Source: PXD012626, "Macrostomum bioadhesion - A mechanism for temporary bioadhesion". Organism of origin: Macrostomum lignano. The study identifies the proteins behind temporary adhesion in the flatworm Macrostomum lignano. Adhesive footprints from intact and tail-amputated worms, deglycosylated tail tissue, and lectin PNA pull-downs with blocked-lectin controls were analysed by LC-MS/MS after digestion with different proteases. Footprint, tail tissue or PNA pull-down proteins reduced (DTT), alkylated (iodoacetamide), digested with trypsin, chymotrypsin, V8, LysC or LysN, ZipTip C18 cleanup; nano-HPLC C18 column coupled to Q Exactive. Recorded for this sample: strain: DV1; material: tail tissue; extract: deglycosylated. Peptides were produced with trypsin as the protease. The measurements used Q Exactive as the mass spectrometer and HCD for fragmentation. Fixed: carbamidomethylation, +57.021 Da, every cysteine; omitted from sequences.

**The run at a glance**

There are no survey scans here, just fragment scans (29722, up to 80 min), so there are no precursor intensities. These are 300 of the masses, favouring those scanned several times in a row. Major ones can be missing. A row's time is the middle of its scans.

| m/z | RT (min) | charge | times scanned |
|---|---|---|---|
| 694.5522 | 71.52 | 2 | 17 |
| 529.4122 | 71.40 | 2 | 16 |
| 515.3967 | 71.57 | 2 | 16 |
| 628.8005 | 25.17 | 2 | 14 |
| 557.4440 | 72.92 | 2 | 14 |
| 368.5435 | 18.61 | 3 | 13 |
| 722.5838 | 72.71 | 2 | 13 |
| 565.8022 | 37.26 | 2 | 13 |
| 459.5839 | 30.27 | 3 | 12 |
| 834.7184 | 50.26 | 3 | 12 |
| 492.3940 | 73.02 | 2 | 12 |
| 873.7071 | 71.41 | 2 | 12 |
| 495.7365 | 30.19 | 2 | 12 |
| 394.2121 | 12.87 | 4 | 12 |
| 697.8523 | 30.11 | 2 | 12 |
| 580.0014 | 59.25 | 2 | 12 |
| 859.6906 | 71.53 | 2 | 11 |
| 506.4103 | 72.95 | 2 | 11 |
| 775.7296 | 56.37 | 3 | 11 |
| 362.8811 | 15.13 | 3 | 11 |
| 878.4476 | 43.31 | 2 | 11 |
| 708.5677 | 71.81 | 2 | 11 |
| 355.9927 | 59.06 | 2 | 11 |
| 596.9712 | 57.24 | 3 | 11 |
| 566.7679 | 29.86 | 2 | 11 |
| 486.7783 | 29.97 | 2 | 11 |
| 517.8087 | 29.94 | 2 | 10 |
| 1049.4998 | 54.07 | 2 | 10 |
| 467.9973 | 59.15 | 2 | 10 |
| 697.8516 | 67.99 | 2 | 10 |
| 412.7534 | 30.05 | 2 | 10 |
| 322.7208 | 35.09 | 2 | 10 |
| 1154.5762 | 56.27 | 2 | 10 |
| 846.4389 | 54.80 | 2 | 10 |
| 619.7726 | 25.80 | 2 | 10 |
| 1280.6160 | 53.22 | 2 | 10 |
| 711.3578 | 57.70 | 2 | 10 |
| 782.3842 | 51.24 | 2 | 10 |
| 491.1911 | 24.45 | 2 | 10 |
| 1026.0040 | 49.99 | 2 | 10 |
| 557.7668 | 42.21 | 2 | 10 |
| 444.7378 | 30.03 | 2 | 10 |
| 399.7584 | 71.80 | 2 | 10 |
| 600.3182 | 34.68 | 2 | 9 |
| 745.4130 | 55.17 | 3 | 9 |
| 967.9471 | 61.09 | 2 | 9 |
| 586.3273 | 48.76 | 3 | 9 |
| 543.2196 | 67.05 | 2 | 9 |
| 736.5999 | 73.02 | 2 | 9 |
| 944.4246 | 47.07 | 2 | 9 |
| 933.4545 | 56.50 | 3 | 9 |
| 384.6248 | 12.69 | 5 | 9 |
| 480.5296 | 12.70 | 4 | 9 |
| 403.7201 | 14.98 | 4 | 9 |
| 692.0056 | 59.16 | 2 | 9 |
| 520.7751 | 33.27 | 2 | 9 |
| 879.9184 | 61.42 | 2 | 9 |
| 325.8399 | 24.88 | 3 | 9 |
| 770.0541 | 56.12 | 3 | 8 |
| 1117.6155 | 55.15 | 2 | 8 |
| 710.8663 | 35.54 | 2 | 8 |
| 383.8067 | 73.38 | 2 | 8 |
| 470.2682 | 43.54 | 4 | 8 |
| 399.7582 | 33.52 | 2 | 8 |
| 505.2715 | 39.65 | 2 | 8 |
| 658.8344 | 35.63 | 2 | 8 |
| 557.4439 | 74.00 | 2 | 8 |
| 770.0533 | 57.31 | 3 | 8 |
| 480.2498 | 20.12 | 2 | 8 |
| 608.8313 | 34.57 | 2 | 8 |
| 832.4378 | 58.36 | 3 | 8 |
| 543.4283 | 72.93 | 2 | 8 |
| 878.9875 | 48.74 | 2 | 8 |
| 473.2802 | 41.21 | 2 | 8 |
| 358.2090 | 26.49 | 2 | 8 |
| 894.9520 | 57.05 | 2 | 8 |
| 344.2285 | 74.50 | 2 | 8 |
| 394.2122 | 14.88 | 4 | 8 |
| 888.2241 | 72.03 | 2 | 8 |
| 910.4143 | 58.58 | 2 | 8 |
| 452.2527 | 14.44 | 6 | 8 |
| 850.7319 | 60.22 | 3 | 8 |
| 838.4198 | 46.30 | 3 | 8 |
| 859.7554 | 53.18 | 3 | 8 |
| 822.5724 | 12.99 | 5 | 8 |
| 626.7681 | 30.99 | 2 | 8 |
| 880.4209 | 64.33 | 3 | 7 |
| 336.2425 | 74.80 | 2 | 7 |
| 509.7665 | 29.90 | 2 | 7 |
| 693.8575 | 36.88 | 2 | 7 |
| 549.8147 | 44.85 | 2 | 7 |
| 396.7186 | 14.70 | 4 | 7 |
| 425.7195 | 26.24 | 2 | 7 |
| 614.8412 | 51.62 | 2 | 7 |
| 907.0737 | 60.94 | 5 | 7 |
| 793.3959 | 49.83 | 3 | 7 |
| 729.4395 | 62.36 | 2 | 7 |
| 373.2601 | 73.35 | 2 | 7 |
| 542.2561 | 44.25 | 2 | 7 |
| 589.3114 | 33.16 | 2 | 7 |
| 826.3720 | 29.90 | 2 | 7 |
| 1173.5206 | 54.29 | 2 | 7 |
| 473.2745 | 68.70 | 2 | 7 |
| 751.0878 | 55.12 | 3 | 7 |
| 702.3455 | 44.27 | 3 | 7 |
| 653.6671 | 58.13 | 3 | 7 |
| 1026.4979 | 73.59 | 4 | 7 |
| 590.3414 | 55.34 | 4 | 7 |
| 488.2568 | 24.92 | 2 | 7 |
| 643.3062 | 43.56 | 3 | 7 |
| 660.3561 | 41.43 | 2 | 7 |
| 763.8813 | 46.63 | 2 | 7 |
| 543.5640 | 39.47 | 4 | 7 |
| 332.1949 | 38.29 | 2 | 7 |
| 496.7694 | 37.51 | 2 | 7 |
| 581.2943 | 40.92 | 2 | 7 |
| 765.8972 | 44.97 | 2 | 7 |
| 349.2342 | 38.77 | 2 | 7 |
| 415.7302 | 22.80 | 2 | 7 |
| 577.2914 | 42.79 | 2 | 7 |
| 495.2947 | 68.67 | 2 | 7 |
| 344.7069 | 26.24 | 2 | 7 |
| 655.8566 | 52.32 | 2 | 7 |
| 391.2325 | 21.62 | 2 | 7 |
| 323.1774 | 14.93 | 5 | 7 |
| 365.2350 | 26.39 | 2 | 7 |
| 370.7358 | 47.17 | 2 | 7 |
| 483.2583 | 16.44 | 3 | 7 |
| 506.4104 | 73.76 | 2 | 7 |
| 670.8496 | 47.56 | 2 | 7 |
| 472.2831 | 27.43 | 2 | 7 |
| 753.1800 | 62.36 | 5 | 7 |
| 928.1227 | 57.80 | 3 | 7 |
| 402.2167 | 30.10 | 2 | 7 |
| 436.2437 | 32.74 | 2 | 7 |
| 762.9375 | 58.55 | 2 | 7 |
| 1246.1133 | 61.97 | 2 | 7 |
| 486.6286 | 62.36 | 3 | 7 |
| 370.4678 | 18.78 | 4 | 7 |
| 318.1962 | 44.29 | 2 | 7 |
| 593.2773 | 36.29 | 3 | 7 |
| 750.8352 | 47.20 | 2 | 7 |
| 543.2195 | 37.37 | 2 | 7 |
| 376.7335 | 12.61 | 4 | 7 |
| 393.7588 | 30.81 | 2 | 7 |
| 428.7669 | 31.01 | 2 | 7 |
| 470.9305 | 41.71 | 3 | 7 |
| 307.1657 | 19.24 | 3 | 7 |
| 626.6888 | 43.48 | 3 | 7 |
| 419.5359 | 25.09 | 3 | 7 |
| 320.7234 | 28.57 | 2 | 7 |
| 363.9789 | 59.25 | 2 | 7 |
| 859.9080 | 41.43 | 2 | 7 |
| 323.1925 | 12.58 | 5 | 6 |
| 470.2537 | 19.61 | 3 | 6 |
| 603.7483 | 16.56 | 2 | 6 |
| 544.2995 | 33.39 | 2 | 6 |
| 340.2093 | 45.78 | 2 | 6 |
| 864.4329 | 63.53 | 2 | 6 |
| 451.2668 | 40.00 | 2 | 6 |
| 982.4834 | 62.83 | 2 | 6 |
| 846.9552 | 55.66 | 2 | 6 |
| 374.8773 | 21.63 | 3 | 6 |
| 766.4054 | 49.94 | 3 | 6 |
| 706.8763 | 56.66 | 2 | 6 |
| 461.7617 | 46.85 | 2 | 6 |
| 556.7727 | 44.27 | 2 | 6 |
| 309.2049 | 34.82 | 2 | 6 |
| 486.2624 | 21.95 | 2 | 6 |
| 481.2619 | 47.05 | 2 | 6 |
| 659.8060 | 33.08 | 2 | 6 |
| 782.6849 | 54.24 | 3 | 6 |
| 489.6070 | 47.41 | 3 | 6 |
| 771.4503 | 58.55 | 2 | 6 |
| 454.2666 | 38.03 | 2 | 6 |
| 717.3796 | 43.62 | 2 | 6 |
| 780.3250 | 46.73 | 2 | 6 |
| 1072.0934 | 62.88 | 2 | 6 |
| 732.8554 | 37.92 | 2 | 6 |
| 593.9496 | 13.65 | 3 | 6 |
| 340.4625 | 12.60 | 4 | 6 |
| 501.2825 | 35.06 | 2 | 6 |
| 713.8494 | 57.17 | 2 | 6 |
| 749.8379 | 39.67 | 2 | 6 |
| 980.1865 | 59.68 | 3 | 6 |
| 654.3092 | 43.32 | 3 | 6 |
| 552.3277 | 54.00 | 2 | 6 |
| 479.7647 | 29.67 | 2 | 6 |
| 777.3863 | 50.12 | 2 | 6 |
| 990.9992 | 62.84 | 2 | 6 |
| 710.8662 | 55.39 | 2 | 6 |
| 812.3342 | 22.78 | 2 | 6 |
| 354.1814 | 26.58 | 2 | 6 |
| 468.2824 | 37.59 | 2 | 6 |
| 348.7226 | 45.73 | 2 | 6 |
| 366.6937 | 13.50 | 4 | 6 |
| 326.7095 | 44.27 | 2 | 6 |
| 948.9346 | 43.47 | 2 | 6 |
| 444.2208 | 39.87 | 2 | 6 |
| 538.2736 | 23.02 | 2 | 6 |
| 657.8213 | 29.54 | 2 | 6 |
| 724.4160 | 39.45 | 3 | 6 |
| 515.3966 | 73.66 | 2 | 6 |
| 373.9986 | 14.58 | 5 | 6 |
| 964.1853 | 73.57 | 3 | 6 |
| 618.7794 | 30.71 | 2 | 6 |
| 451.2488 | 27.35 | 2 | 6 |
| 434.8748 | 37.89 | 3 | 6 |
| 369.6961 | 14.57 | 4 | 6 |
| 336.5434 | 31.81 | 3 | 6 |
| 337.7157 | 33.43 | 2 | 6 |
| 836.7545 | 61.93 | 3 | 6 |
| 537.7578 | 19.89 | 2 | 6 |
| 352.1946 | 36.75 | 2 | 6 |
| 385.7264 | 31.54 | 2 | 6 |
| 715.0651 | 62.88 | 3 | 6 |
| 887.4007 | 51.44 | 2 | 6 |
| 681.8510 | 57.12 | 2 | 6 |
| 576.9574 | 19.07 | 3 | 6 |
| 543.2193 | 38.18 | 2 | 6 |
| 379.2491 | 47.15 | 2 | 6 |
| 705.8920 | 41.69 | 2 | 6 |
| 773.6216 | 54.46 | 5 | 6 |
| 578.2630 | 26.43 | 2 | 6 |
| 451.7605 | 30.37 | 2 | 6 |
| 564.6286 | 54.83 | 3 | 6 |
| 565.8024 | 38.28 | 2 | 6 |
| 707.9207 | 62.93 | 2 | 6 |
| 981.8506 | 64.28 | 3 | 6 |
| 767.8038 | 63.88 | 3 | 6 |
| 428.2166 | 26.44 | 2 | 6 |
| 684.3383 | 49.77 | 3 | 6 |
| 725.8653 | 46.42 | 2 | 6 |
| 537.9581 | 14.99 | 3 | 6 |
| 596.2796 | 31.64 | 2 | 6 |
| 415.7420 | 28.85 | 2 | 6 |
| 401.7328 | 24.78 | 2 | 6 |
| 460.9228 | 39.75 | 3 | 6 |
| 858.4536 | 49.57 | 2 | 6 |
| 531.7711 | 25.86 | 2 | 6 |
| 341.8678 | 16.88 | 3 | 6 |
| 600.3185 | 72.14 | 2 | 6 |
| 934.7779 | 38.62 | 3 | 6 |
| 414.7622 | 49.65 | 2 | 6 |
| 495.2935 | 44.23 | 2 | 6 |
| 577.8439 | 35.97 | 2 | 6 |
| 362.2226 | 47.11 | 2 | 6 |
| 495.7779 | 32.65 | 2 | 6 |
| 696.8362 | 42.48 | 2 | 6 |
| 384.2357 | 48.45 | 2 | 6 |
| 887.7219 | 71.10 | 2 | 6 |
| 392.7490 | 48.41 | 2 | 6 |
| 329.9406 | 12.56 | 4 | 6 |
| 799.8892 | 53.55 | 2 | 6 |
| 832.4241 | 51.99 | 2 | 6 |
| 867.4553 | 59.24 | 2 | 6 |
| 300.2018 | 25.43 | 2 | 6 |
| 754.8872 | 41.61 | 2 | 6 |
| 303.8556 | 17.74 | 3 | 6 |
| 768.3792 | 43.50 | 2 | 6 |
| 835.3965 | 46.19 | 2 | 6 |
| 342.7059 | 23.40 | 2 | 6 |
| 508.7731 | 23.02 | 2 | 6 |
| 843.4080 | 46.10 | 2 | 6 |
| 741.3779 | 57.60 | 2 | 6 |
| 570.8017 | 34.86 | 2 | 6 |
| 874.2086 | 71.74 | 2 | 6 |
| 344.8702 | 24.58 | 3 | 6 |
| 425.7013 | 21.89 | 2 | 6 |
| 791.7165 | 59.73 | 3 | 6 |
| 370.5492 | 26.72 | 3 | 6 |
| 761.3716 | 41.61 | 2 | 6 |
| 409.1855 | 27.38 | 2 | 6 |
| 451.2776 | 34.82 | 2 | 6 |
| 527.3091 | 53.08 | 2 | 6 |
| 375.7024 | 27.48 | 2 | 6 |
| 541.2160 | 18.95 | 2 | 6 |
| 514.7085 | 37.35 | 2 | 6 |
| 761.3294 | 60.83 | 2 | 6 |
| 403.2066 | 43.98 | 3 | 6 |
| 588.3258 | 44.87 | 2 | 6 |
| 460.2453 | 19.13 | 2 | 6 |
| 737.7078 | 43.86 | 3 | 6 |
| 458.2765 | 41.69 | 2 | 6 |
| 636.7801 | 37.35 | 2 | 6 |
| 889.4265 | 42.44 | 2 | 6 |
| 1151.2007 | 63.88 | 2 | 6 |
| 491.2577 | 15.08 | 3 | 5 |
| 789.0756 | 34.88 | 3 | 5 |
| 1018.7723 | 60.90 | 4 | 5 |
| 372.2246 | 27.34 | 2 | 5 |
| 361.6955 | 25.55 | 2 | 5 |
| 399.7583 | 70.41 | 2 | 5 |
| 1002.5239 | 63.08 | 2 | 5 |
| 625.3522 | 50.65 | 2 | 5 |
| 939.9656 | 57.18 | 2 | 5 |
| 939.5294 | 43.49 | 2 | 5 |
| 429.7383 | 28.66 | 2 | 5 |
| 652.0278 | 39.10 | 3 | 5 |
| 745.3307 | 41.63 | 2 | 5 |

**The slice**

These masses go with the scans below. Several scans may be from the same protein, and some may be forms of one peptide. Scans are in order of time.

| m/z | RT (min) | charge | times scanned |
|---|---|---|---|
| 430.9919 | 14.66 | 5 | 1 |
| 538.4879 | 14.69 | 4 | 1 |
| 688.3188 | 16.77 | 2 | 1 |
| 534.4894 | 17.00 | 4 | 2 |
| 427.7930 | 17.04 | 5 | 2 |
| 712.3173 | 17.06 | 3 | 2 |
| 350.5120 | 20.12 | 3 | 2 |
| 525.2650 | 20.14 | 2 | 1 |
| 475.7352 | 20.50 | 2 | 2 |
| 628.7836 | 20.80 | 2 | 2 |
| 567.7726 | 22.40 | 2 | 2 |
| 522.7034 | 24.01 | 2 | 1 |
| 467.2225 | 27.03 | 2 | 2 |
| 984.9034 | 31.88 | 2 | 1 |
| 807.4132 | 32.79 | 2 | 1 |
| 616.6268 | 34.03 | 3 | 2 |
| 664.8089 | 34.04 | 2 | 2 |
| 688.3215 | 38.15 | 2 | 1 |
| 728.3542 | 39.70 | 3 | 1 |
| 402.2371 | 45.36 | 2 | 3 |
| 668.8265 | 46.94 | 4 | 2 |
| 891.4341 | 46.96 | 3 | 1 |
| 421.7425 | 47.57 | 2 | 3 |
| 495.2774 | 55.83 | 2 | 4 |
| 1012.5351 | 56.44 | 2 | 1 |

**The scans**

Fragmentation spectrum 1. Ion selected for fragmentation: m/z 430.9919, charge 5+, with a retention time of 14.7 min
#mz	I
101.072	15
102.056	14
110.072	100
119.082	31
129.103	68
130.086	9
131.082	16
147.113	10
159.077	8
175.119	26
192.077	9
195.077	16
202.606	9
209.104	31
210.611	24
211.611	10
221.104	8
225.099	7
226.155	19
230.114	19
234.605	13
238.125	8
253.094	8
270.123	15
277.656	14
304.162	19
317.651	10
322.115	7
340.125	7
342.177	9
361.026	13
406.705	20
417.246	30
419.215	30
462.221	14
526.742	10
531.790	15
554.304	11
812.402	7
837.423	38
Ions assigned: {"y1 +R": 175.119, "y2 +E": 304.162, "y3 +L": 417.246, "y4 +H": 554.304, "y4^2": 277.656, "y7 +GSN": 812.402, "y7^2": 406.705, "b2 +AH": 209.104, "y8-18^2": 462.221, "y9-17^2": 526.742, "internal GTA": 230.114, "internal SDH-18": 322.115, "internal SDH": 340.125, "imm. Q": 101.072, "imm. E": 102.056, "imm. H": 110.072}
Call: AHM[Oxidation]GTASDHSAQEGSNHLER (high)
Source protein: WSC domain-containing protein (BOX15_Mlig032065g1, A0A267G580)

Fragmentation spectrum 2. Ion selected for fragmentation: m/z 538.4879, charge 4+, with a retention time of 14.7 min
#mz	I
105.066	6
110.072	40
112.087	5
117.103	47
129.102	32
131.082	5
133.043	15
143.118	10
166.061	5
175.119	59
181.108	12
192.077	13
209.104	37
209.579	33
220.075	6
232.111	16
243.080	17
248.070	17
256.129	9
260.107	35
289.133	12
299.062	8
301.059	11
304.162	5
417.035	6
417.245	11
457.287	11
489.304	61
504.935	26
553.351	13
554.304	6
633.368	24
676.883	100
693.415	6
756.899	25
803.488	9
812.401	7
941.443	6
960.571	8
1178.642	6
Same neutral mass as scan 1, at another charge and at about the same time. Shared peaks include that scan's b2, y1, y2, y3, y4 and y7.
Ions assigned: {"y1 +R": 175.119, "y2 +E": 304.162, "y3 +L": 417.245, "y4 +H": 554.304, "y7 +GSN": 812.401, "y8 +E": 941.443, "b2 +AH": 209.104, "a2": 181.108, "imm. H": 110.072, "imm. R-17": 112.087}
Call: AHM[Oxidation]GTASDHSAQEGSNHLER (high)
Source protein: WSC domain-containing protein (BOX15_Mlig032065g1, A0A267G580)

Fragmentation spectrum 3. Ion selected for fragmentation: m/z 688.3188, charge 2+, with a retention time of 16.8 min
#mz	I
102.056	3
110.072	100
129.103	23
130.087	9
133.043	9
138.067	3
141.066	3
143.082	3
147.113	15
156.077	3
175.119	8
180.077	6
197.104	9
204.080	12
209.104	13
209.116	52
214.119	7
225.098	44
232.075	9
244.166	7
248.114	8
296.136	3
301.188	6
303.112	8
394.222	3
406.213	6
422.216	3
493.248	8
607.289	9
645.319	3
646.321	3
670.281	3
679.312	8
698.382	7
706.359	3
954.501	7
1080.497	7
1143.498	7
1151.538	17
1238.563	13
Ions assigned: {"y1 +K": 147.113, "y3 +CV": 406.213, "y4 +S": 493.248, "y5 +N": 607.289, "y6 +V": 706.359, "y10": 1080.497, "y11 +A": 1151.538, "y12 +S": 1238.563, "b2 +HS": 225.098, "b3 +A": 296.136, "b7": 670.281, "y1-18": 129.103, "y1-17": 130.087, "a2": 197.104, "precursor-18^2": 679.312, "internal VN": 214.119, "imm. H": 110.072, "imm. C(cam)": 133.043}
Call: HSAGTTDVNSCVK (very high)
Source protein: WSC domain-containing protein (BOX15_Mlig032065g1, A0A267G580)

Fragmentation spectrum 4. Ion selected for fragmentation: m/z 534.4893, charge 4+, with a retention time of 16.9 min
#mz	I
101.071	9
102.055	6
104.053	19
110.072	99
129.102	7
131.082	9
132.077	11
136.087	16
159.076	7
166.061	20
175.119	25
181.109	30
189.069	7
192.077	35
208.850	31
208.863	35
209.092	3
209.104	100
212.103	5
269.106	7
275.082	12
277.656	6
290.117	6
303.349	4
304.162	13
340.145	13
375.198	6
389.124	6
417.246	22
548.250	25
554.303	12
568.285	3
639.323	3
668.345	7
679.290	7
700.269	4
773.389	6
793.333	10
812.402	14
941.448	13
Relative to scan 2, the neutral mass is about 15.99 Da lighter. Recurring here: that scan's b2, y1, y2, y3, y4, y7 and y8.
Ions assigned: {"y1 +R": 175.119, "y2 +E": 304.162, "y3 +L": 417.246, "y4 +H": 554.303, "y4^2": 277.656, "y5 +N": 668.345, "y7 +GS": 812.402, "y8 +E": 941.448, "b2 +AH": 209.104, "b3 +M": 340.145, "a2": 181.109, "internal GT-28": 131.082, "internal GT": 159.076, "internal MG": 189.069, "internal HM": 269.106, "internal MGT": 290.117, "imm. Q": 101.071, "imm. E": 102.055, "imm. M": 104.053, "imm. H": 110.072}
Call: AHMGTASDHSAQEGSNHLER (high)
Source protein: WSC domain-containing protein (BOX15_Mlig032065g1, A0A267G580)

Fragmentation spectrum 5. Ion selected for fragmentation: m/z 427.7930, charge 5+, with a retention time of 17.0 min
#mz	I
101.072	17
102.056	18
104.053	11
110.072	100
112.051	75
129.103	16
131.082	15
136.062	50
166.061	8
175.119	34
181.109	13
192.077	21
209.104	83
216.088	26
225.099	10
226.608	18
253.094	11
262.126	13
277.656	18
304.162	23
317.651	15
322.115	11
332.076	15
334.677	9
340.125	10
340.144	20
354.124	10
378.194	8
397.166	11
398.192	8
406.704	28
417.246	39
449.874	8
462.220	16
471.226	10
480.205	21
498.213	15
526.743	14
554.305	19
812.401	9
The same neutral mass as scan 4, at another charge and at about the same time. The peaks in common include that scan's b2, b3, y1, y2, y3, y4, y4^2 and y7.
Ions assigned: {"y1 +R": 175.119, "y2 +E": 304.162, "y3 +L": 417.246, "y4 +H": 554.305, "y4^2": 277.656, "y5^2 +N": 334.677, "y6^2 +S": 378.194, "y7 +G": 812.401, "y7^2": 406.704, "y8^2 +E": 471.226, "b2 +AH": 209.104, "b3 +M": 340.144, "b4 +G": 397.166, "b5 +T": 498.213, "y7-17^2": 398.192, "y8-18^2": 462.220, "y9-17^2": 526.743, "b5-18": 480.205, "a2": 181.109, "internal HS": 225.099, "internal DH": 253.094, "internal SDH-18": 322.115, "internal SDH": 340.125, "imm. Q": 101.072, "imm. E": 102.056, "imm. M": 104.053, "imm. H": 110.072}
Call: AHMGTASDHSAQEGSNHLER (very high)
Source protein: WSC domain-containing protein (BOX15_Mlig032065g1, A0A267G580)

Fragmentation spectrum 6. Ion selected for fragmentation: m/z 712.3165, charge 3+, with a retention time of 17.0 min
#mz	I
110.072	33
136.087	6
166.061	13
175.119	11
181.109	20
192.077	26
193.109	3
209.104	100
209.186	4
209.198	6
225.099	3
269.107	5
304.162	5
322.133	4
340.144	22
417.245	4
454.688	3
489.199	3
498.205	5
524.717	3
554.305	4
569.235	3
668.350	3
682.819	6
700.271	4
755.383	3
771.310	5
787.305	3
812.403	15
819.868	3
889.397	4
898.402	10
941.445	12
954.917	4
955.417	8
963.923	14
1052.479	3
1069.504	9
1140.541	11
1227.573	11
The same neutral mass as scan 4, in a different charge state and at about the same time. Recurring here: scan 4's b3, y1, y2, y3, y4, y5, y7 and y8.
Ions assigned: {"y1 +R": 175.119, "y2 +E": 304.162, "y3 +L": 417.245, "y4 +H": 554.305, "y5 +N": 668.350, "y6 +S": 755.383, "y7 +G": 812.403, "y8 +E": 941.445, "y9 +Q": 1069.504, "y10 +A": 1140.541, "y11 +S": 1227.573, "y12^2 +H": 682.819, "y17^2": 898.402, "y18^2 +M": 963.923, "b2 +AH": 209.104, "b3 +M": 340.144, "b8": 771.310, "b9^2 +H": 454.688, "y9-17": 1052.479, "y17-18^2": 889.397, "y18-18^2": 954.917, "y18-17^2": 955.417, "b3-18": 322.133, "b10-18^2": 489.199, "b11-18^2": 524.717, "a2": 181.109, "internal HS": 225.099, "internal HM": 269.107, "imm. H": 110.072}
Call: AHMGTASDHSAQEGSNHLER (very high)
Source protein: WSC domain-containing protein (BOX15_Mlig032065g1, A0A267G580)

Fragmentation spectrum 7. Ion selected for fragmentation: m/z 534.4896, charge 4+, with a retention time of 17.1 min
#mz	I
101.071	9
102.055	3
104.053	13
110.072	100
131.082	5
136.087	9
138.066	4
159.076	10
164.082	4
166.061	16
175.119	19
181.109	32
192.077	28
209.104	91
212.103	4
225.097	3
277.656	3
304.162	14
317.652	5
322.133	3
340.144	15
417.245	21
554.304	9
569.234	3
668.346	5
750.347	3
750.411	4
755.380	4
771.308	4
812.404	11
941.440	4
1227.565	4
Same neutral mass as scan 5, in a different charge state and at about the same time. Recurring here: scan 5's b2, b3, y1, y2, y3, y4, y4^2 and y7.
Ions assigned: {"y1 +R": 175.119, "y2 +E": 304.162, "y3 +L": 417.245, "y4 +H": 554.304, "y4^2": 277.656, "y5 +N": 668.346, "y6 +S": 755.380, "y7 +G": 812.404, "y8 +E": 941.440, "y11 +SAQ": 1227.565, "b2 +AH": 209.104, "b3 +M": 340.144, "b8": 771.308, "b3-18": 322.133, "a2": 181.109, "internal GT-28": 131.082, "internal GT": 159.076, "internal HS": 225.097, "imm. Q": 101.071, "imm. E": 102.055, "imm. M": 104.053, "imm. H": 110.072}
Call: AHMGTASDHSAQEGSNHLER (very high)
Source protein: WSC domain-containing protein (BOX15_Mlig032065g1, A0A267G580)

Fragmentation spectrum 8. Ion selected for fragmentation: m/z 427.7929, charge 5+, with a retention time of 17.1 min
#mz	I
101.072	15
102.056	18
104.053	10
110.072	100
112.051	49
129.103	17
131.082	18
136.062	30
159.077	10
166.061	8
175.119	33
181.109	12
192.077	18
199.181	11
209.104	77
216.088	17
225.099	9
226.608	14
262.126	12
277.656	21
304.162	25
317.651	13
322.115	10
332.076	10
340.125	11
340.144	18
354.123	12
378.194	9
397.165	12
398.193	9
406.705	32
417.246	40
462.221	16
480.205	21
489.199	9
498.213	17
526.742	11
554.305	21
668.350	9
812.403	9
The same neutral mass as scan 4, in a different charge state and at about the same time. Shared peaks include that scan's b3, y1, y2, y3, y4, y4^2, y5 and y7.
Ions assigned: {"y1 +R": 175.119, "y2 +E": 304.162, "y3 +L": 417.246, "y4 +H": 554.305, "y4^2": 277.656, "y5 +N": 668.350, "y6^2 +S": 378.194, "y7 +G": 812.403, "y7^2": 406.705, "b2 +AH": 209.104, "b3 +M": 340.144, "b4 +G": 397.165, "b5 +T": 498.213, "y7-17^2": 398.193, "y8-18^2": 462.221, "y9-17^2": 526.742, "b5-18": 480.205, "b10-18^2": 489.199, "a2": 181.109, "internal GT-28": 131.082, "internal GT": 159.077, "internal HS": 225.099, "internal SDH-18": 322.115, "internal SDH": 340.125, "imm. Q": 101.072, "imm. E": 102.056, "imm. M": 104.053, "imm. H": 110.072}
Call: AHMGTASDHSAQEGSNHLER (very high)
Source protein: WSC domain-containing protein (BOX15_Mlig032065g1, A0A267G580)

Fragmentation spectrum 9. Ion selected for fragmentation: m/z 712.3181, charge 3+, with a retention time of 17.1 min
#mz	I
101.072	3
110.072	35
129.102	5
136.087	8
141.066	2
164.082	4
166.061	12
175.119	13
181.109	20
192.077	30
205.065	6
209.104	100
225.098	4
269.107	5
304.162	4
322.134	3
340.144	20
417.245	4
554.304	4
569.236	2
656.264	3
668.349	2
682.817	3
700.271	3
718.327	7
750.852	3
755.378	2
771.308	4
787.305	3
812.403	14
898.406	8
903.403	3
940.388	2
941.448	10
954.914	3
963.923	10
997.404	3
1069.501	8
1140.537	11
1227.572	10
Same neutral mass as scan 7, at another charge and at about the same time. Recurring here: that scan's y2, y3, y4, y5, y6, y7, y8 and y11.
Ions assigned: {"y1 +R": 175.119, "y2 +E": 304.162, "y3 +L": 417.245, "y4 +H": 554.304, "y5 +N": 668.349, "y6 +S": 755.378, "y7 +G": 812.403, "y8 +E": 941.448, "y9 +Q": 1069.501, "y10 +A": 1140.537, "y11 +S": 1227.572, "y12^2 +H": 682.817, "y17^2": 898.406, "y18^2 +M": 963.923, "b2 +AH": 209.104, "b3 +M": 340.144, "b8": 771.308, "y18-18^2": 954.914, "b3-18": 322.134, "a2": 181.109, "internal HS": 225.098, "internal HM": 269.107, "imm. Q": 101.072, "imm. H": 110.072}
Call: AHMGTASDHSAQEGSNHLER (very high)
Source protein: WSC domain-containing protein (BOX15_Mlig032065g1, A0A267G580)

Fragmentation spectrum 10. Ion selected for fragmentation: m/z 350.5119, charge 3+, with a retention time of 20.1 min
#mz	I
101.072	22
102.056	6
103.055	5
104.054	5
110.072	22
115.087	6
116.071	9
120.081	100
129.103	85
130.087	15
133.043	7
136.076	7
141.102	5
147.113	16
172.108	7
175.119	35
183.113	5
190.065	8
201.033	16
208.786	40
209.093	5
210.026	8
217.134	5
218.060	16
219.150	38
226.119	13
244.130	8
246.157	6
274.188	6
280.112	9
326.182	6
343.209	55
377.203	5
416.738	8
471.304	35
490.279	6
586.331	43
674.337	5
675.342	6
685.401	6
Ions assigned: {"y1 +R": 175.119, "y2 +A": 246.157, "y3 +P": 343.209, "y3^2": 172.108, "y4 +K": 471.304, "y5 +D": 586.331, "y6 +V": 685.401, "y7^2 +F": 416.738, "b2 +GC": 218.060, "y3-17": 326.182, "a2": 190.065, "internal DK": 244.130, "imm. F": 120.081, "imm. C(cam)": 133.043}
Call: GCFVDKPAR (very high)
Source protein: WSC domain-containing protein (BOX15_Mlig032065g1, A0A267G580)

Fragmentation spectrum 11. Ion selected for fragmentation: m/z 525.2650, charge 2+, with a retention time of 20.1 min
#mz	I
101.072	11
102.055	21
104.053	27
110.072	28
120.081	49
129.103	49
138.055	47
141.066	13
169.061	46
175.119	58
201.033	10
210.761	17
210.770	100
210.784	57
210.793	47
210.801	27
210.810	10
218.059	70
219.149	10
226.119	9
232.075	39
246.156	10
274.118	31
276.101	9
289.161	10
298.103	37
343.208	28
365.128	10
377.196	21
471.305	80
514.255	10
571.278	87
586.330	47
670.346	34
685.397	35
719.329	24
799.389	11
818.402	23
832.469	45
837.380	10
Same neutral mass as scan 10, in a different charge state and at about the same time. The peaks in common include that scan's b2, y1, y2, y3, y4, y5 and y6.
Ions assigned: {"y1 +R": 175.119, "y2 +A": 246.156, "y3 +P": 343.208, "y4 +K": 471.305, "y5 +D": 586.330, "y6 +V": 685.397, "y7 +F": 832.469, "b2 +GC": 218.059, "b3 +F": 365.128, "imm. F": 120.081}
Call: GCFVDKPAR (very high)
Source protein: WSC domain-containing protein (BOX15_Mlig032065g1, A0A267G580)

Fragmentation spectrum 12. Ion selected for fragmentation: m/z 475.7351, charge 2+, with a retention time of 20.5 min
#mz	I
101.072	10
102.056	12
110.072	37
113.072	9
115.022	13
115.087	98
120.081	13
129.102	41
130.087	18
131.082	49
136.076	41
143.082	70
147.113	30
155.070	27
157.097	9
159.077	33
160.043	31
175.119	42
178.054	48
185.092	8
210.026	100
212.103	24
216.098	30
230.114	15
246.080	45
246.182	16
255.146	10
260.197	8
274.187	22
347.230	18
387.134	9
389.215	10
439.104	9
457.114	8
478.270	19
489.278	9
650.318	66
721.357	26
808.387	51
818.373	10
Ions assigned: {"y1 +K": 147.113, "y2 +V": 246.182, "y3 +T": 347.230, "y4 +M": 478.270, "y6 +GD": 650.318, "y7 +A": 721.357, "y8 +S": 808.387, "b2 +AA": 143.082, "b3 +S": 230.114, "y1-18": 129.102, "y1-17": 130.087, "b3-18": 212.103, "a2": 115.087, "internal SAG": 216.098}
Call: AASAGDMTVK (very high)
Source protein: WSC domain-containing protein (BOX15_Mlig032065g1, A0A267G580)

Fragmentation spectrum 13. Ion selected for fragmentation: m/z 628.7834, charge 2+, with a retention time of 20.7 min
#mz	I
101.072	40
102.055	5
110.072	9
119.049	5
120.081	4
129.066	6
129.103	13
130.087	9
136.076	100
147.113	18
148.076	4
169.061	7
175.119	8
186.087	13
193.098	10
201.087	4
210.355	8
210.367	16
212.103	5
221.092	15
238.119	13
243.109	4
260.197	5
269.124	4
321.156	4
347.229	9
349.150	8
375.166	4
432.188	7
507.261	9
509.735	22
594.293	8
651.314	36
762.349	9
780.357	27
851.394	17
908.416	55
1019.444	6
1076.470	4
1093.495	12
Ions assigned: {"y1 +K": 147.113, "y2 +I": 260.197, "y3 +S": 347.229, "y4 +C": 507.261, "y5 +S": 594.293, "y6 +G": 651.314, "y7 +E": 780.357, "y8 +A": 851.394, "y9 +G": 908.416, "y11 +GQ": 1093.495, "b2 +YG": 221.092, "b3 +Q": 349.150, "y1-18": 129.103, "y1-17": 130.087, "y7-18": 762.349, "y10-17": 1019.444, "y10-18^2": 509.735, "y11-17": 1076.470, "a2": 193.098, "a3": 321.156, "internal GA": 129.066, "internal GQ": 186.087, "internal AE": 201.087, "internal GQG": 243.109, "imm. Q": 101.072, "imm. E": 102.055, "imm. Y": 136.076}
Call: YGQGAEGSCSIK (very high)
Source protein: WSC domain-containing protein (BOX15_Mlig032065g1, A0A267G580)

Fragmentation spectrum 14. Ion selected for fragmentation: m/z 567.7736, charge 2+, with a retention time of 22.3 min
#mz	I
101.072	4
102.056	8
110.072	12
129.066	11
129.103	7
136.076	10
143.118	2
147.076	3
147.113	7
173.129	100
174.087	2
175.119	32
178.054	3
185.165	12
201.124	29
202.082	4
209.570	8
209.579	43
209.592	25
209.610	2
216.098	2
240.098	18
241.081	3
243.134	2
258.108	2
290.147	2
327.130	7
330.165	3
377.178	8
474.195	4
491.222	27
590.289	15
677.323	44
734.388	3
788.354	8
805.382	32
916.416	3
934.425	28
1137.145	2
Ions assigned: {"y1 +R": 175.119, "y2 +D": 290.147, "y3 +S": 377.178, "y4 +N": 491.222, "y5 +V": 590.289, "y6 +S": 677.323, "y7 +Q": 805.382, "y8 +E": 934.425, "b2 +SL": 201.124, "b3 +E": 330.165, "y4-17": 474.195, "y7-17": 788.354, "y8-18": 916.416, "a2": 173.129, "internal NS-28": 174.087, "internal NS": 202.082, "internal QS": 216.098, "internal EQ-18": 240.098, "internal LE": 243.134, "internal EQ": 258.108, "imm. Q": 101.072, "imm. E": 102.056}
Call: SLEQSVNSDR (very high)
Source protein: WSC domain-containing protein (BOX15_Mlig032065g1, A0A267G580)

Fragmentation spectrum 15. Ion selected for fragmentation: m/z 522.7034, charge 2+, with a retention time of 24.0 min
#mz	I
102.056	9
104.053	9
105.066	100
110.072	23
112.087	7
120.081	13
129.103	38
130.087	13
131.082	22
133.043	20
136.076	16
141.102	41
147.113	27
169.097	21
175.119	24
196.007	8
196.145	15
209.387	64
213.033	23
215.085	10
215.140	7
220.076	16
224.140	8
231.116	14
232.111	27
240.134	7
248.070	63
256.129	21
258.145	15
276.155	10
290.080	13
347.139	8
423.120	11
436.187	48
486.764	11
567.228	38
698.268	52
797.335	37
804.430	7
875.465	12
Ions assigned: {"y1 +K": 147.113, "y2 +E": 276.155, "y3 +C": 436.187, "y4 +M": 567.228, "y5 +M": 698.268, "y6 +V": 797.335, "b2 +SC": 248.070, "b3 +V": 347.139, "y1-18": 129.103, "y1-17": 130.087, "y2-18": 258.145, "a2": 220.076, "internal MMC": 423.120, "imm. E": 102.056, "imm. M": 104.053, "imm. C(cam)": 133.043}
Call: SCVMMCEK (very high)
Source protein: WSC domain-containing protein (BOX15_Mlig032065g1, A0A267G580)

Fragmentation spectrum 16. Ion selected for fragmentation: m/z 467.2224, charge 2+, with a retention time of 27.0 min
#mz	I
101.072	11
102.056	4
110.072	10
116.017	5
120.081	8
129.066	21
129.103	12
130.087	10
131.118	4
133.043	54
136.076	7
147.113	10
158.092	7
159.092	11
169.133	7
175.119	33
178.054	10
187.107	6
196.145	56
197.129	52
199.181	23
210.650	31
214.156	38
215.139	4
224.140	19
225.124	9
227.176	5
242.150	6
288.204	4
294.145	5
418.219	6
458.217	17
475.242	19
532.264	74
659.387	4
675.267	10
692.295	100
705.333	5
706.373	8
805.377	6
Ions assigned: {"y1 +R": 175.119, "y3 +GW": 418.219, "y4 +G": 475.242, "y5 +G": 532.264, "y6 +C": 692.295, "y7 +I": 805.377, "b2 +QI": 242.150, "y1-17": 158.092, "y6-17": 675.267, "b2-18": 224.140, "b2-17": 225.124, "a1": 101.072, "a2": 214.156, "precursor-18^2": 458.217, "imm. C(cam)": 133.043, "imm. W": 159.092}
Call: QICGGGWR (very high)
Source protein: WSC domain-containing protein (BOX15_Mlig032065g1, A0A267G580)

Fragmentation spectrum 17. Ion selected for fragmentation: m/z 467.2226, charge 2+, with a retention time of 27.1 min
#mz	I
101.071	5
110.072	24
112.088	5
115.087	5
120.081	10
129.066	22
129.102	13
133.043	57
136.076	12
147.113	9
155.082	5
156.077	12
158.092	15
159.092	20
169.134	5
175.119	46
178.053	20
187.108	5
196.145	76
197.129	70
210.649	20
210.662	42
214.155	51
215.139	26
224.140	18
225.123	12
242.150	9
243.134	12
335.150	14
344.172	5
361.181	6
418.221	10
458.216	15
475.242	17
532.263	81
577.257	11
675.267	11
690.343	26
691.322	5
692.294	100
Same precursor as scan 16 and at about the same time. The peaks in common include scan 16's b2, y1, y3, y4, y5 and y6.
Ions assigned: {"y1 +R": 175.119, "y3 +GW": 418.221, "y4 +G": 475.242, "y5 +G": 532.263, "y6 +C": 692.294, "b2 +QI": 242.150, "y1-17": 158.092, "y2-17": 344.172, "y6-17": 675.267, "b2-18": 224.140, "b2-17": 225.123, "a1": 101.071, "a2": 214.155, "precursor-18^2": 458.216, "imm. R-17": 112.088, "imm. C(cam)": 133.043, "imm. W": 159.092}
Call: QICGGGWR (very high)
Source protein: WSC domain-containing protein (BOX15_Mlig032065g1, A0A267G580)

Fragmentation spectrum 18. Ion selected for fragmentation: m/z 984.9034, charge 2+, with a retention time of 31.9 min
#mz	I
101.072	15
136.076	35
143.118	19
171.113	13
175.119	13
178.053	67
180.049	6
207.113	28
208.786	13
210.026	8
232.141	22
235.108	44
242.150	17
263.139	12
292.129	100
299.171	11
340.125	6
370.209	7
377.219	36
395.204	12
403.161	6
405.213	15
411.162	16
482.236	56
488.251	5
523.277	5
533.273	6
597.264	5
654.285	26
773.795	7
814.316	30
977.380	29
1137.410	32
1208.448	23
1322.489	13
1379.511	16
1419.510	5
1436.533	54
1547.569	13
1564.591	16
Ions assigned: {"y1 +R": 175.119, "y2 +G": 232.141, "y3 +Y": 395.204, "y4 +S": 482.236, "y5 +D": 597.264, "y6 +G": 654.285, "y7 +C": 814.316, "y8 +Y": 977.380, "y9 +C": 1137.410, "y10 +A": 1208.448, "y11 +N": 1322.489, "y12 +G": 1379.511, "y13 +G": 1436.533, "y14 +Q": 1564.591, "b2 +YA": 235.108, "b3 +G": 292.129, "b4 +L": 405.213, "b5 +Q": 533.273, "y13-17": 1419.510, "y14-17": 1547.569, "y14-18^2": 773.795, "a2": 207.113, "a4": 377.219, "internal GL-28": 143.118, "internal GL": 171.113, "internal LQ": 242.150, "internal GLQ": 299.171, "internal AGLQ": 370.209, "imm. Q": 101.072, "imm. Y": 136.076}
Call: YAGLQGGNACYCGDSYGR (very high)
Source protein: WSC domain-containing protein (BOX15_Mlig032065g1, A0A267G580)

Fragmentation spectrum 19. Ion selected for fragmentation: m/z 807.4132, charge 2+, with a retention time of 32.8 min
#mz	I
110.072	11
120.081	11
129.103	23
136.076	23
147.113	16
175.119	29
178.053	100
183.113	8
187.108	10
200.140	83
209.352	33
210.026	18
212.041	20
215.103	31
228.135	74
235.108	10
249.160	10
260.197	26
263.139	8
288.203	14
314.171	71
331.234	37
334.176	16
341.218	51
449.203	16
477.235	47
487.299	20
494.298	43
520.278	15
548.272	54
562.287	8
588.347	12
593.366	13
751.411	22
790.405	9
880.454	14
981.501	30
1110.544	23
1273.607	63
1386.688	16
Ions assigned: {"y1 +R": 175.119, "y4 +PSK": 487.299, "y5 +T": 588.347, "y6 +Y": 751.411, "y7 +E": 880.454, "y8 +T": 981.501, "y9 +E": 1110.544, "y10 +Y": 1273.607, "y11 +I": 1386.688, "b2 +NL": 228.135, "b3 +I": 341.218, "a2": 200.140, "internal YTPS": 449.203, "imm. Y": 136.076}
Call: NLIYETEYTPSKR (very high)
Source protein: WSC domain-containing protein (BOX15_Mlig032065g1, A0A267G580)

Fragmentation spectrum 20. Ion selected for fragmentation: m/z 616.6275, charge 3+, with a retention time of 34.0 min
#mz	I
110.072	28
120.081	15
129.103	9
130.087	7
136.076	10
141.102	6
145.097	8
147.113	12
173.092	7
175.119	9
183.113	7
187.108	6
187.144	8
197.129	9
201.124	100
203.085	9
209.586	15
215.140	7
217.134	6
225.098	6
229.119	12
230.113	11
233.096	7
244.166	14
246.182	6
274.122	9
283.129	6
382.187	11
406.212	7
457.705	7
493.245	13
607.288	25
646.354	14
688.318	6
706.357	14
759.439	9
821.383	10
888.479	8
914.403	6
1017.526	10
Against scan 3, this peptide measures about 472.24 Da heavier. The peaks in common include scan 3's y1, y3, y4, y5 and y6.
Ions assigned: {"y1 +K": 147.113, "y2 +V": 246.182, "y3 +C": 406.212, "y4 +S": 493.245, "y5 +N": 607.288, "y6 +V": 706.357, "y7 +D": 821.383, "y13^2": 688.318, "b2 +DL": 229.119, "y1-18": 129.103, "y1-17": 130.087, "a2": 201.124, "internal HS": 225.098, "internal AGT": 230.113, "internal PFH": 382.187, "imm. H": 110.072, "imm. F": 120.081}
Call: DLPFHSAGTTDVNSCVK (very high)
Source protein: WSC domain-containing protein (BOX15_Mlig032065g1, A0A267G580)

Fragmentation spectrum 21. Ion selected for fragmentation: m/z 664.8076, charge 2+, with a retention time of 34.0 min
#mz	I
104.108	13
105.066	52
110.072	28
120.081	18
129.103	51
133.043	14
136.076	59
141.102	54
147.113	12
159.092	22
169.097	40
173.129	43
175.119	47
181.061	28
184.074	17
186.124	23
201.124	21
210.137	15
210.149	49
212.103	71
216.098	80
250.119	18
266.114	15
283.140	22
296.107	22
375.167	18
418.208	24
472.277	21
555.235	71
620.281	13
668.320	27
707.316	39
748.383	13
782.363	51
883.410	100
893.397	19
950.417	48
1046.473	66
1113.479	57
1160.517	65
Ions assigned: {"y1 +R": 175.119, "y4 +GCY": 555.235, "y5 +L": 668.320, "y6 +N": 782.363, "y7 +T": 883.410, "y8 +Y": 1046.473, "y9 +N": 1160.517, "b2 +AP": 169.097, "b3 +N": 283.140, "y10-18^2": 620.281, "b3-17": 266.114, "a2": 141.102, "internal PN": 212.103, "internal TN": 216.098, "internal PNY": 375.167, "imm. C(cam)": 133.043, "imm. Y": 136.076}
Call: APNYTNLGCYR (very high)
Source protein: a variant or close relative of WSC domain-containing protein (BOX15_Mlig032065g1, A0A267G580)

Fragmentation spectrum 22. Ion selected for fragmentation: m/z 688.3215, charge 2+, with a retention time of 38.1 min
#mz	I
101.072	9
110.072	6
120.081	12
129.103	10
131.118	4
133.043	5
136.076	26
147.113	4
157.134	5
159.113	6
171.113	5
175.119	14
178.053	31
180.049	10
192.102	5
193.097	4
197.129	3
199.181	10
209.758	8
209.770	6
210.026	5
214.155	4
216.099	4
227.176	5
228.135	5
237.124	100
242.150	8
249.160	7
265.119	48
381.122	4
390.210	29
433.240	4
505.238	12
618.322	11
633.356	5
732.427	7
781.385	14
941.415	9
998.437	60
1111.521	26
Ions assigned: {"y1 +R": 175.119, "y4 +SGA": 390.210, "y5 +D": 505.238, "y6 +I": 618.322, "y7 +Y": 781.385, "y8 +C": 941.415, "y9 +G": 998.437, "y10 +I": 1111.521, "b2 +TY": 265.119, "a2": 237.124, "internal IG": 171.113, "internal SGA": 216.099, "internal GCY": 381.122, "imm. C(cam)": 133.043, "imm. Y": 136.076}
Call: TYIGCYIDSGAR (very high)
Source protein: a variant or close relative of WSC domain-containing protein (BOX15_Mlig032065g1, A0A267G580)

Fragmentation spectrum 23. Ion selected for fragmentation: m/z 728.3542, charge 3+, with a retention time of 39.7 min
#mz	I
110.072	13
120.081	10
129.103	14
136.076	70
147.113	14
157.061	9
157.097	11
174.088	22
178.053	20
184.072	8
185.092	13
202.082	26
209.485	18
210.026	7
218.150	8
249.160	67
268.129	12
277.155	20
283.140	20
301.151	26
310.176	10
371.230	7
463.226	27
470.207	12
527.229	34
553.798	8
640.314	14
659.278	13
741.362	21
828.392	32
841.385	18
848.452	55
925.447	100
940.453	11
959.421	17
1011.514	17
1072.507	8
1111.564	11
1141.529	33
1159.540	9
Ions assigned: {"y1 +K": 147.113, "y2 +Y": 310.176, "y3 +C": 470.207, "y4 +G": 527.229, "y5 +L": 640.314, "y6 +T": 741.362, "y7 +S": 828.392, "y8 +P": 925.447, "y8^2": 463.226, "b2 +NS": 202.082, "b3 +V": 301.151, "b9": 959.421, "b10 +I": 1072.507, "b11 +S": 1159.540, "y1-18": 129.103, "b2-18": 184.072, "b3-18": 283.140, "b11-18": 1141.529, "a2": 174.088, "internal PS-28": 157.097, "internal PS": 185.092, "imm. H": 110.072, "imm. Y": 136.076}
Call: NSVYATHADISVPSTLGCYK (very high)
Source protein: WSC domain-containing protein (BOX15_Mlig032065g1, A0A267G580)

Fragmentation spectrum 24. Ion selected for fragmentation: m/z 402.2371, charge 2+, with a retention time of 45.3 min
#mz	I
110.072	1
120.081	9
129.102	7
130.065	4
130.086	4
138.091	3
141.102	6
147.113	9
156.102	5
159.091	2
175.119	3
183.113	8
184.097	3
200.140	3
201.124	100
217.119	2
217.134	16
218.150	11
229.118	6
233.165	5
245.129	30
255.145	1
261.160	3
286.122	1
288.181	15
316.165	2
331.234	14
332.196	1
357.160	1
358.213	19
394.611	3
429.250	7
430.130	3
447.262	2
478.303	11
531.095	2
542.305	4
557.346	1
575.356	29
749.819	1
Ions assigned: {"y1 +K": 147.113, "y2 +A": 218.150, "y3 +L": 331.234, "y4 +F": 478.303, "y5 +P": 575.356, "y5^2": 288.181, "b2 +DL": 229.118, "y1-18": 129.102, "y1-17": 130.086, "y2-18": 200.140, "a2": 201.124, "internal PF-28": 217.134, "internal FL-28": 233.165, "internal PF": 245.129, "internal FL": 261.160, "internal FLA": 332.196, "internal LPF": 358.213, "internal PFLA": 429.250, "imm. F": 120.081}
Call: DLPFLAK (high)
Source protein: WSC domain-containing protein (BOX15_Mlig032065g1, A0A267G580)

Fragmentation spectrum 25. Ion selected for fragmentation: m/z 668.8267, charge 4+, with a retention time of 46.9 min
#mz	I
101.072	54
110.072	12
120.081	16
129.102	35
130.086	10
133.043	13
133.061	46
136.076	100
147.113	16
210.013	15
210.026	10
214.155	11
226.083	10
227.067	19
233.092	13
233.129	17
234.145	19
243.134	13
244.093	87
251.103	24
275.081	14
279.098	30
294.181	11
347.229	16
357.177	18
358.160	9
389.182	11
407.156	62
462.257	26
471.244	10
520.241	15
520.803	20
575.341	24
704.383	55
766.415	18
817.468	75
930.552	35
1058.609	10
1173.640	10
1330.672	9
Ions assigned: {"y1 +K": 147.113, "y2 +F": 294.181, "y6": 766.415, "y11": 1330.672, "b2 +DQ": 244.093, "b3 +I": 357.177, "y1-18": 129.102, "y1-17": 130.086, "b2-18": 226.083, "b2-17": 227.067, "internal CGG": 275.081, "imm. Q": 101.072, "imm. H": 110.072, "imm. F": 120.081, "imm. C(cam)": 133.043, "imm. Y": 136.076}
Call: DQICGGALYNHIYESGKPEFVFK (high)
Source protein: WSC domain-containing protein (BOX15_Mlig032065g1, A0A267G580)

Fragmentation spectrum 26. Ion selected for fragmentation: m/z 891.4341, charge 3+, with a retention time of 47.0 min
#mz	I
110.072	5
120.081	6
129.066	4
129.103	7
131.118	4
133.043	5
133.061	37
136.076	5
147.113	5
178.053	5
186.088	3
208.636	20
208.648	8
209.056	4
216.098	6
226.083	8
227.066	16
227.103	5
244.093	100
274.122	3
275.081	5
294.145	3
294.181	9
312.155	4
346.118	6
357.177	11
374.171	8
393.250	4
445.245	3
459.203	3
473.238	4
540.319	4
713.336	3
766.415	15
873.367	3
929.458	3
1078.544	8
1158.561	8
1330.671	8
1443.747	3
Same neutral mass as scan 25, at another charge and at about the same time. Shared peaks include scan 25's b2, b3, y1, y2, y6 and y11.
Ions assigned: {"y1 +K": 147.113, "y2 +F": 294.181, "y3 +V": 393.250, "y4 +F": 540.319, "y6 +PE": 766.415, "y11": 1330.671, "y12 +I": 1443.747, "y15^2 +YNH": 929.458, "y19^2": 1078.544, "y20^2 +C": 1158.561, "b2 +DQ": 244.093, "b3 +I": 357.177, "y1-18": 129.103, "b2-18": 226.083, "b2-17": 227.066, "a2": 216.098, "internal GA": 129.066, "internal GGA": 186.088, "internal PE": 227.103, "internal IC": 274.122, "internal CGG": 275.081, "internal CGGA": 346.118, "internal PEF": 374.171, "internal QICG": 459.203, "internal PEFV": 473.238, "imm. H": 110.072, "imm. F": 120.081, "imm. C(cam)": 133.043, "imm. Y": 136.076}
Call: DQICGGALYNHIYESGKPEFVFK (very high)
Source protein: WSC domain-containing protein (BOX15_Mlig032065g1, A0A267G580)

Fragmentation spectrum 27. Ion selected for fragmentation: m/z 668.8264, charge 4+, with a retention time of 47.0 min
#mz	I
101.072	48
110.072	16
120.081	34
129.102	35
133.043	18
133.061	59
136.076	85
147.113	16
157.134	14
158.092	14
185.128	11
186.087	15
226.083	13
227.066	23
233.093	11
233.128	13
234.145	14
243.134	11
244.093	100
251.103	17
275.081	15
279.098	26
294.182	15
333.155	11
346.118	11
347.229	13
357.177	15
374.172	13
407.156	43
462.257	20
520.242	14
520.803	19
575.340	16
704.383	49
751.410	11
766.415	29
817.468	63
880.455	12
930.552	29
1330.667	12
The same precursor as scan 25 and at about the same time. Shared peaks include scan 25's b2, b3, y1, y2, y6 and y11.
Ions assigned: {"y1 +K": 147.113, "y2 +F": 294.182, "y6": 766.415, "y11": 1330.667, "b2 +DQ": 244.093, "b3 +I": 357.177, "y1-18": 129.102, "b2-18": 226.083, "b2-17": 227.066, "internal GGA": 186.087, "internal CGG": 275.081, "internal CGGA": 346.118, "internal PEF": 374.172, "imm. Q": 101.072, "imm. H": 110.072, "imm. F": 120.081, "imm. C(cam)": 133.043, "imm. Y": 136.076}
Call: DQICGGALYNHIYESGKPEFVFK (high)
Source protein: WSC domain-containing protein (BOX15_Mlig032065g1, A0A267G580)

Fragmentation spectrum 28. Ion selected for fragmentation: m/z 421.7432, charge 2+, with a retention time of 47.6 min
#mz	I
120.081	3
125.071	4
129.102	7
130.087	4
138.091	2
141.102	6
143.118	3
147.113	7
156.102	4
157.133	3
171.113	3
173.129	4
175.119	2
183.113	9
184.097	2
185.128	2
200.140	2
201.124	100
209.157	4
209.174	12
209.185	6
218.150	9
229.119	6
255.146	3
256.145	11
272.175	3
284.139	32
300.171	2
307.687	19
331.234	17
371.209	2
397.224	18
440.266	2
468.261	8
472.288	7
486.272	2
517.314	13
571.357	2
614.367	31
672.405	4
Ions assigned: {"y1 +K": 147.113, "y2 +A": 218.150, "y3 +L": 331.234, "y4 +W": 517.314, "y5 +P": 614.367, "y5^2": 307.687, "b2 +DL": 229.119, "y1-18": 129.102, "y1-17": 130.087, "y2-18": 200.140, "a2": 201.124, "internal LA-28": 157.133, "internal LA": 185.128, "internal PW-28": 256.145, "internal WL-28": 272.175, "internal PW": 284.139, "internal WL": 300.171, "internal WLA": 371.209, "internal LPW": 397.224, "internal PWLA": 468.261}
Call: DLPWLAK (high)
Source protein: WSC domain-containing protein (BOX15_Mlig032065g1, A0A267G580)

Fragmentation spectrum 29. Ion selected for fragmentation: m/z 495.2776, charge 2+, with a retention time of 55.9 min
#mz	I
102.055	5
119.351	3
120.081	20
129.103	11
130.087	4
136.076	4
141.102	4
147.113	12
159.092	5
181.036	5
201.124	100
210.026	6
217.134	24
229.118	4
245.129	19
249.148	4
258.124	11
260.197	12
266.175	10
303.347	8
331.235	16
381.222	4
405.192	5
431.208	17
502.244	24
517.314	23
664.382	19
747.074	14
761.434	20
Ions assigned: {"y1 +K": 147.113, "y2 +L": 260.197, "y3 +A": 331.235, "y4 +W": 517.314, "y5 +F": 664.382, "y6 +P": 761.434, "y6^2": 381.222, "b2 +DL": 229.118, "y1-18": 129.103, "y1-17": 130.087, "a2": 201.124, "internal PF-28": 217.134, "internal PF": 245.129, "internal WA": 258.124, "internal FWA": 405.192, "internal PFW": 431.208, "internal PFWA": 502.244, "imm. F": 120.081, "imm. W": 159.092}
Call: DLPFWALK (high)
Source protein: WSC domain-containing protein (BOX15_Mlig032065g1, A0A267G580)

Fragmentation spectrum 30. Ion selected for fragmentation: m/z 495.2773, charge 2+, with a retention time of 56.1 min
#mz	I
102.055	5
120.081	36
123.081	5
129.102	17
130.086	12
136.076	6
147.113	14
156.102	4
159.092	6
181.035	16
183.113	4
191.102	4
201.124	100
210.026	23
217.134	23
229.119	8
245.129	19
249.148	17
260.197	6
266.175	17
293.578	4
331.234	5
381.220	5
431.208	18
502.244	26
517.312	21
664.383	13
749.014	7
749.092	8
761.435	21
The same precursor as scan 29 and at about the same time. Recurring here: that scan's b2, y1, y2, y3, y4, y5, y6 and y6^2.
Ions assigned: {"y1 +K": 147.113, "y2 +L": 260.197, "y3 +A": 331.234, "y4 +W": 517.312, "y5 +F": 664.383, "y6 +P": 761.435, "y6^2": 381.220, "b2 +DL": 229.119, "y1-18": 129.102, "y1-17": 130.086, "a2": 201.124, "internal PF-28": 217.134, "internal PF": 245.129, "internal PFW": 431.208, "internal PFWA": 502.244, "imm. F": 120.081, "imm. W": 159.092}
Call: DLPFWALK (high)
Source protein: WSC domain-containing protein (BOX15_Mlig032065g1, A0A267G580)

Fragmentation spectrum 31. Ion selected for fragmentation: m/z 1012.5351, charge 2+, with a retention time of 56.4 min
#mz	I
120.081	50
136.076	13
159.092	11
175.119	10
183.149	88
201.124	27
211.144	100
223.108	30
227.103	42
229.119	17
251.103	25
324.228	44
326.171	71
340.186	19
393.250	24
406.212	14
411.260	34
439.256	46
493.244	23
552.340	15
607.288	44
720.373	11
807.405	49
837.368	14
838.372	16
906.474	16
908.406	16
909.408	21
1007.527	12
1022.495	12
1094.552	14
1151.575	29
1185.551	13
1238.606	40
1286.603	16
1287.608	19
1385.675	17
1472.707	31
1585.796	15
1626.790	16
Ions assigned: {"y3 +CVK": 406.212, "y4 +S": 493.244, "y5 +N": 607.288, "y6 +I": 720.373, "y7 +S": 807.405, "y8 +V": 906.474, "y9 +T": 1007.527, "y10 +S": 1094.552, "y11 +G": 1151.575, "y12 +S": 1238.606, "y13 +F": 1385.675, "y14 +S": 1472.707, "y15 +L": 1585.796, "b2 +DL": 229.119, "b3 +P": 326.171, "b4 +I": 439.256, "b5 +L": 552.340, "a2": 201.124, "a4": 411.260, "internal LP-28": 183.149, "internal LP": 211.144, "internal LPI": 324.228, "imm. F": 120.081}
Call: DLPILSFSGSTVSINSCVK (high)
Source protein: WSC domain-containing protein (BOX15_Mlig032065g1, A0A267G580)

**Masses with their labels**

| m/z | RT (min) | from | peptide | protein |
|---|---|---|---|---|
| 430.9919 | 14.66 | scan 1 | AHM[Oxidation]GTASDHSAQEGSNHLER | WSC domain-containing protein (A0A267G580) |
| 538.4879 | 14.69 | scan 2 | AHM[Oxidation]GTASDHSAQEGSNHLER | WSC domain-containing protein (A0A267G580) |
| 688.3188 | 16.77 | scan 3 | HSAGTTDVNSCVK | WSC domain-containing protein (A0A267G580) |
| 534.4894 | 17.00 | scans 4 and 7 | AHMGTASDHSAQEGSNHLER | WSC domain-containing protein (A0A267G580) |
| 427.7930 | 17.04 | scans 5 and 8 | AHMGTASDHSAQEGSNHLER | WSC domain-containing protein (A0A267G580) |
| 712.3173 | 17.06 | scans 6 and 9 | AHMGTASDHSAQEGSNHLER | WSC domain-containing protein (A0A267G580) |
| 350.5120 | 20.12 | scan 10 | GCFVDKPAR | WSC domain-containing protein (A0A267G580) |
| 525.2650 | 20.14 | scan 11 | GCFVDKPAR | WSC domain-containing protein (A0A267G580) |
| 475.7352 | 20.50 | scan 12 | AASAGDMTVK | WSC domain-containing protein (A0A267G580) |
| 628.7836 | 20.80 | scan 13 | YGQGAEGSCSIK | WSC domain-containing protein (A0A267G580) |
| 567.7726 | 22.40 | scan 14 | SLEQSVNSDR | WSC domain-containing protein (A0A267G580) |
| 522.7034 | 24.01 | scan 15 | SCVMMCEK | WSC domain-containing protein (A0A267G580) |
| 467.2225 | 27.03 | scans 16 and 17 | QICGGGWR | WSC domain-containing protein (A0A267G580) |
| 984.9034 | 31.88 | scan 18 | YAGLQGGNACYCGDSYGR | WSC domain-containing protein (A0A267G580) |
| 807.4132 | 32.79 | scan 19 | NLIYETEYTPSKR | WSC domain-containing protein (A0A267G580) |
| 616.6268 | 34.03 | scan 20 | DLPFHSAGTTDVNSCVK | WSC domain-containing protein (A0A267G580) |
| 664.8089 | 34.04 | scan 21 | APNYTNLGCYR | a variant or close relative of WSC domain-containing protein (A0A267G580) |
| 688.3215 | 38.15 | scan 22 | TYIGCYIDSGAR | a variant or close relative of WSC domain-containing protein (A0A267G580) |
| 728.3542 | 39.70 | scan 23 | NSVYATHADISVPSTLGCYK | WSC domain-containing protein (A0A267G580) |
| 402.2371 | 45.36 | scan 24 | DLPFLAK | WSC domain-containing protein (A0A267G580) |
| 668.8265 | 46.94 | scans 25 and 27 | DQICGGALYNHIYESGKPEFVFK | WSC domain-containing protein (A0A267G580) |
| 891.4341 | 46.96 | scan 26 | DQICGGALYNHIYESGKPEFVFK | WSC domain-containing protein (A0A267G580) |
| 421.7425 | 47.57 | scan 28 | DLPWLAK | WSC domain-containing protein (A0A267G580) |
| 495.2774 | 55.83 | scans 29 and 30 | DLPFWALK | WSC domain-containing protein (A0A267G580) |
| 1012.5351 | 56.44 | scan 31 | DLPILSFSGSTVSINSCVK | WSC domain-containing protein (A0A267G580) |

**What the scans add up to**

- Scans 1, 2, 3, 4, 5, 6, 7, 8, 9, 10, 11, 12, 13, 14, 15, 16, 17, 18, 19, 20, 21, 22, 23, 24, 25, 26, 27, 28, 29, 30 and 31: 19 peptides of WSC domain-containing protein (BOX15_Mlig032065g1, A0A267G580) or of its close relatives.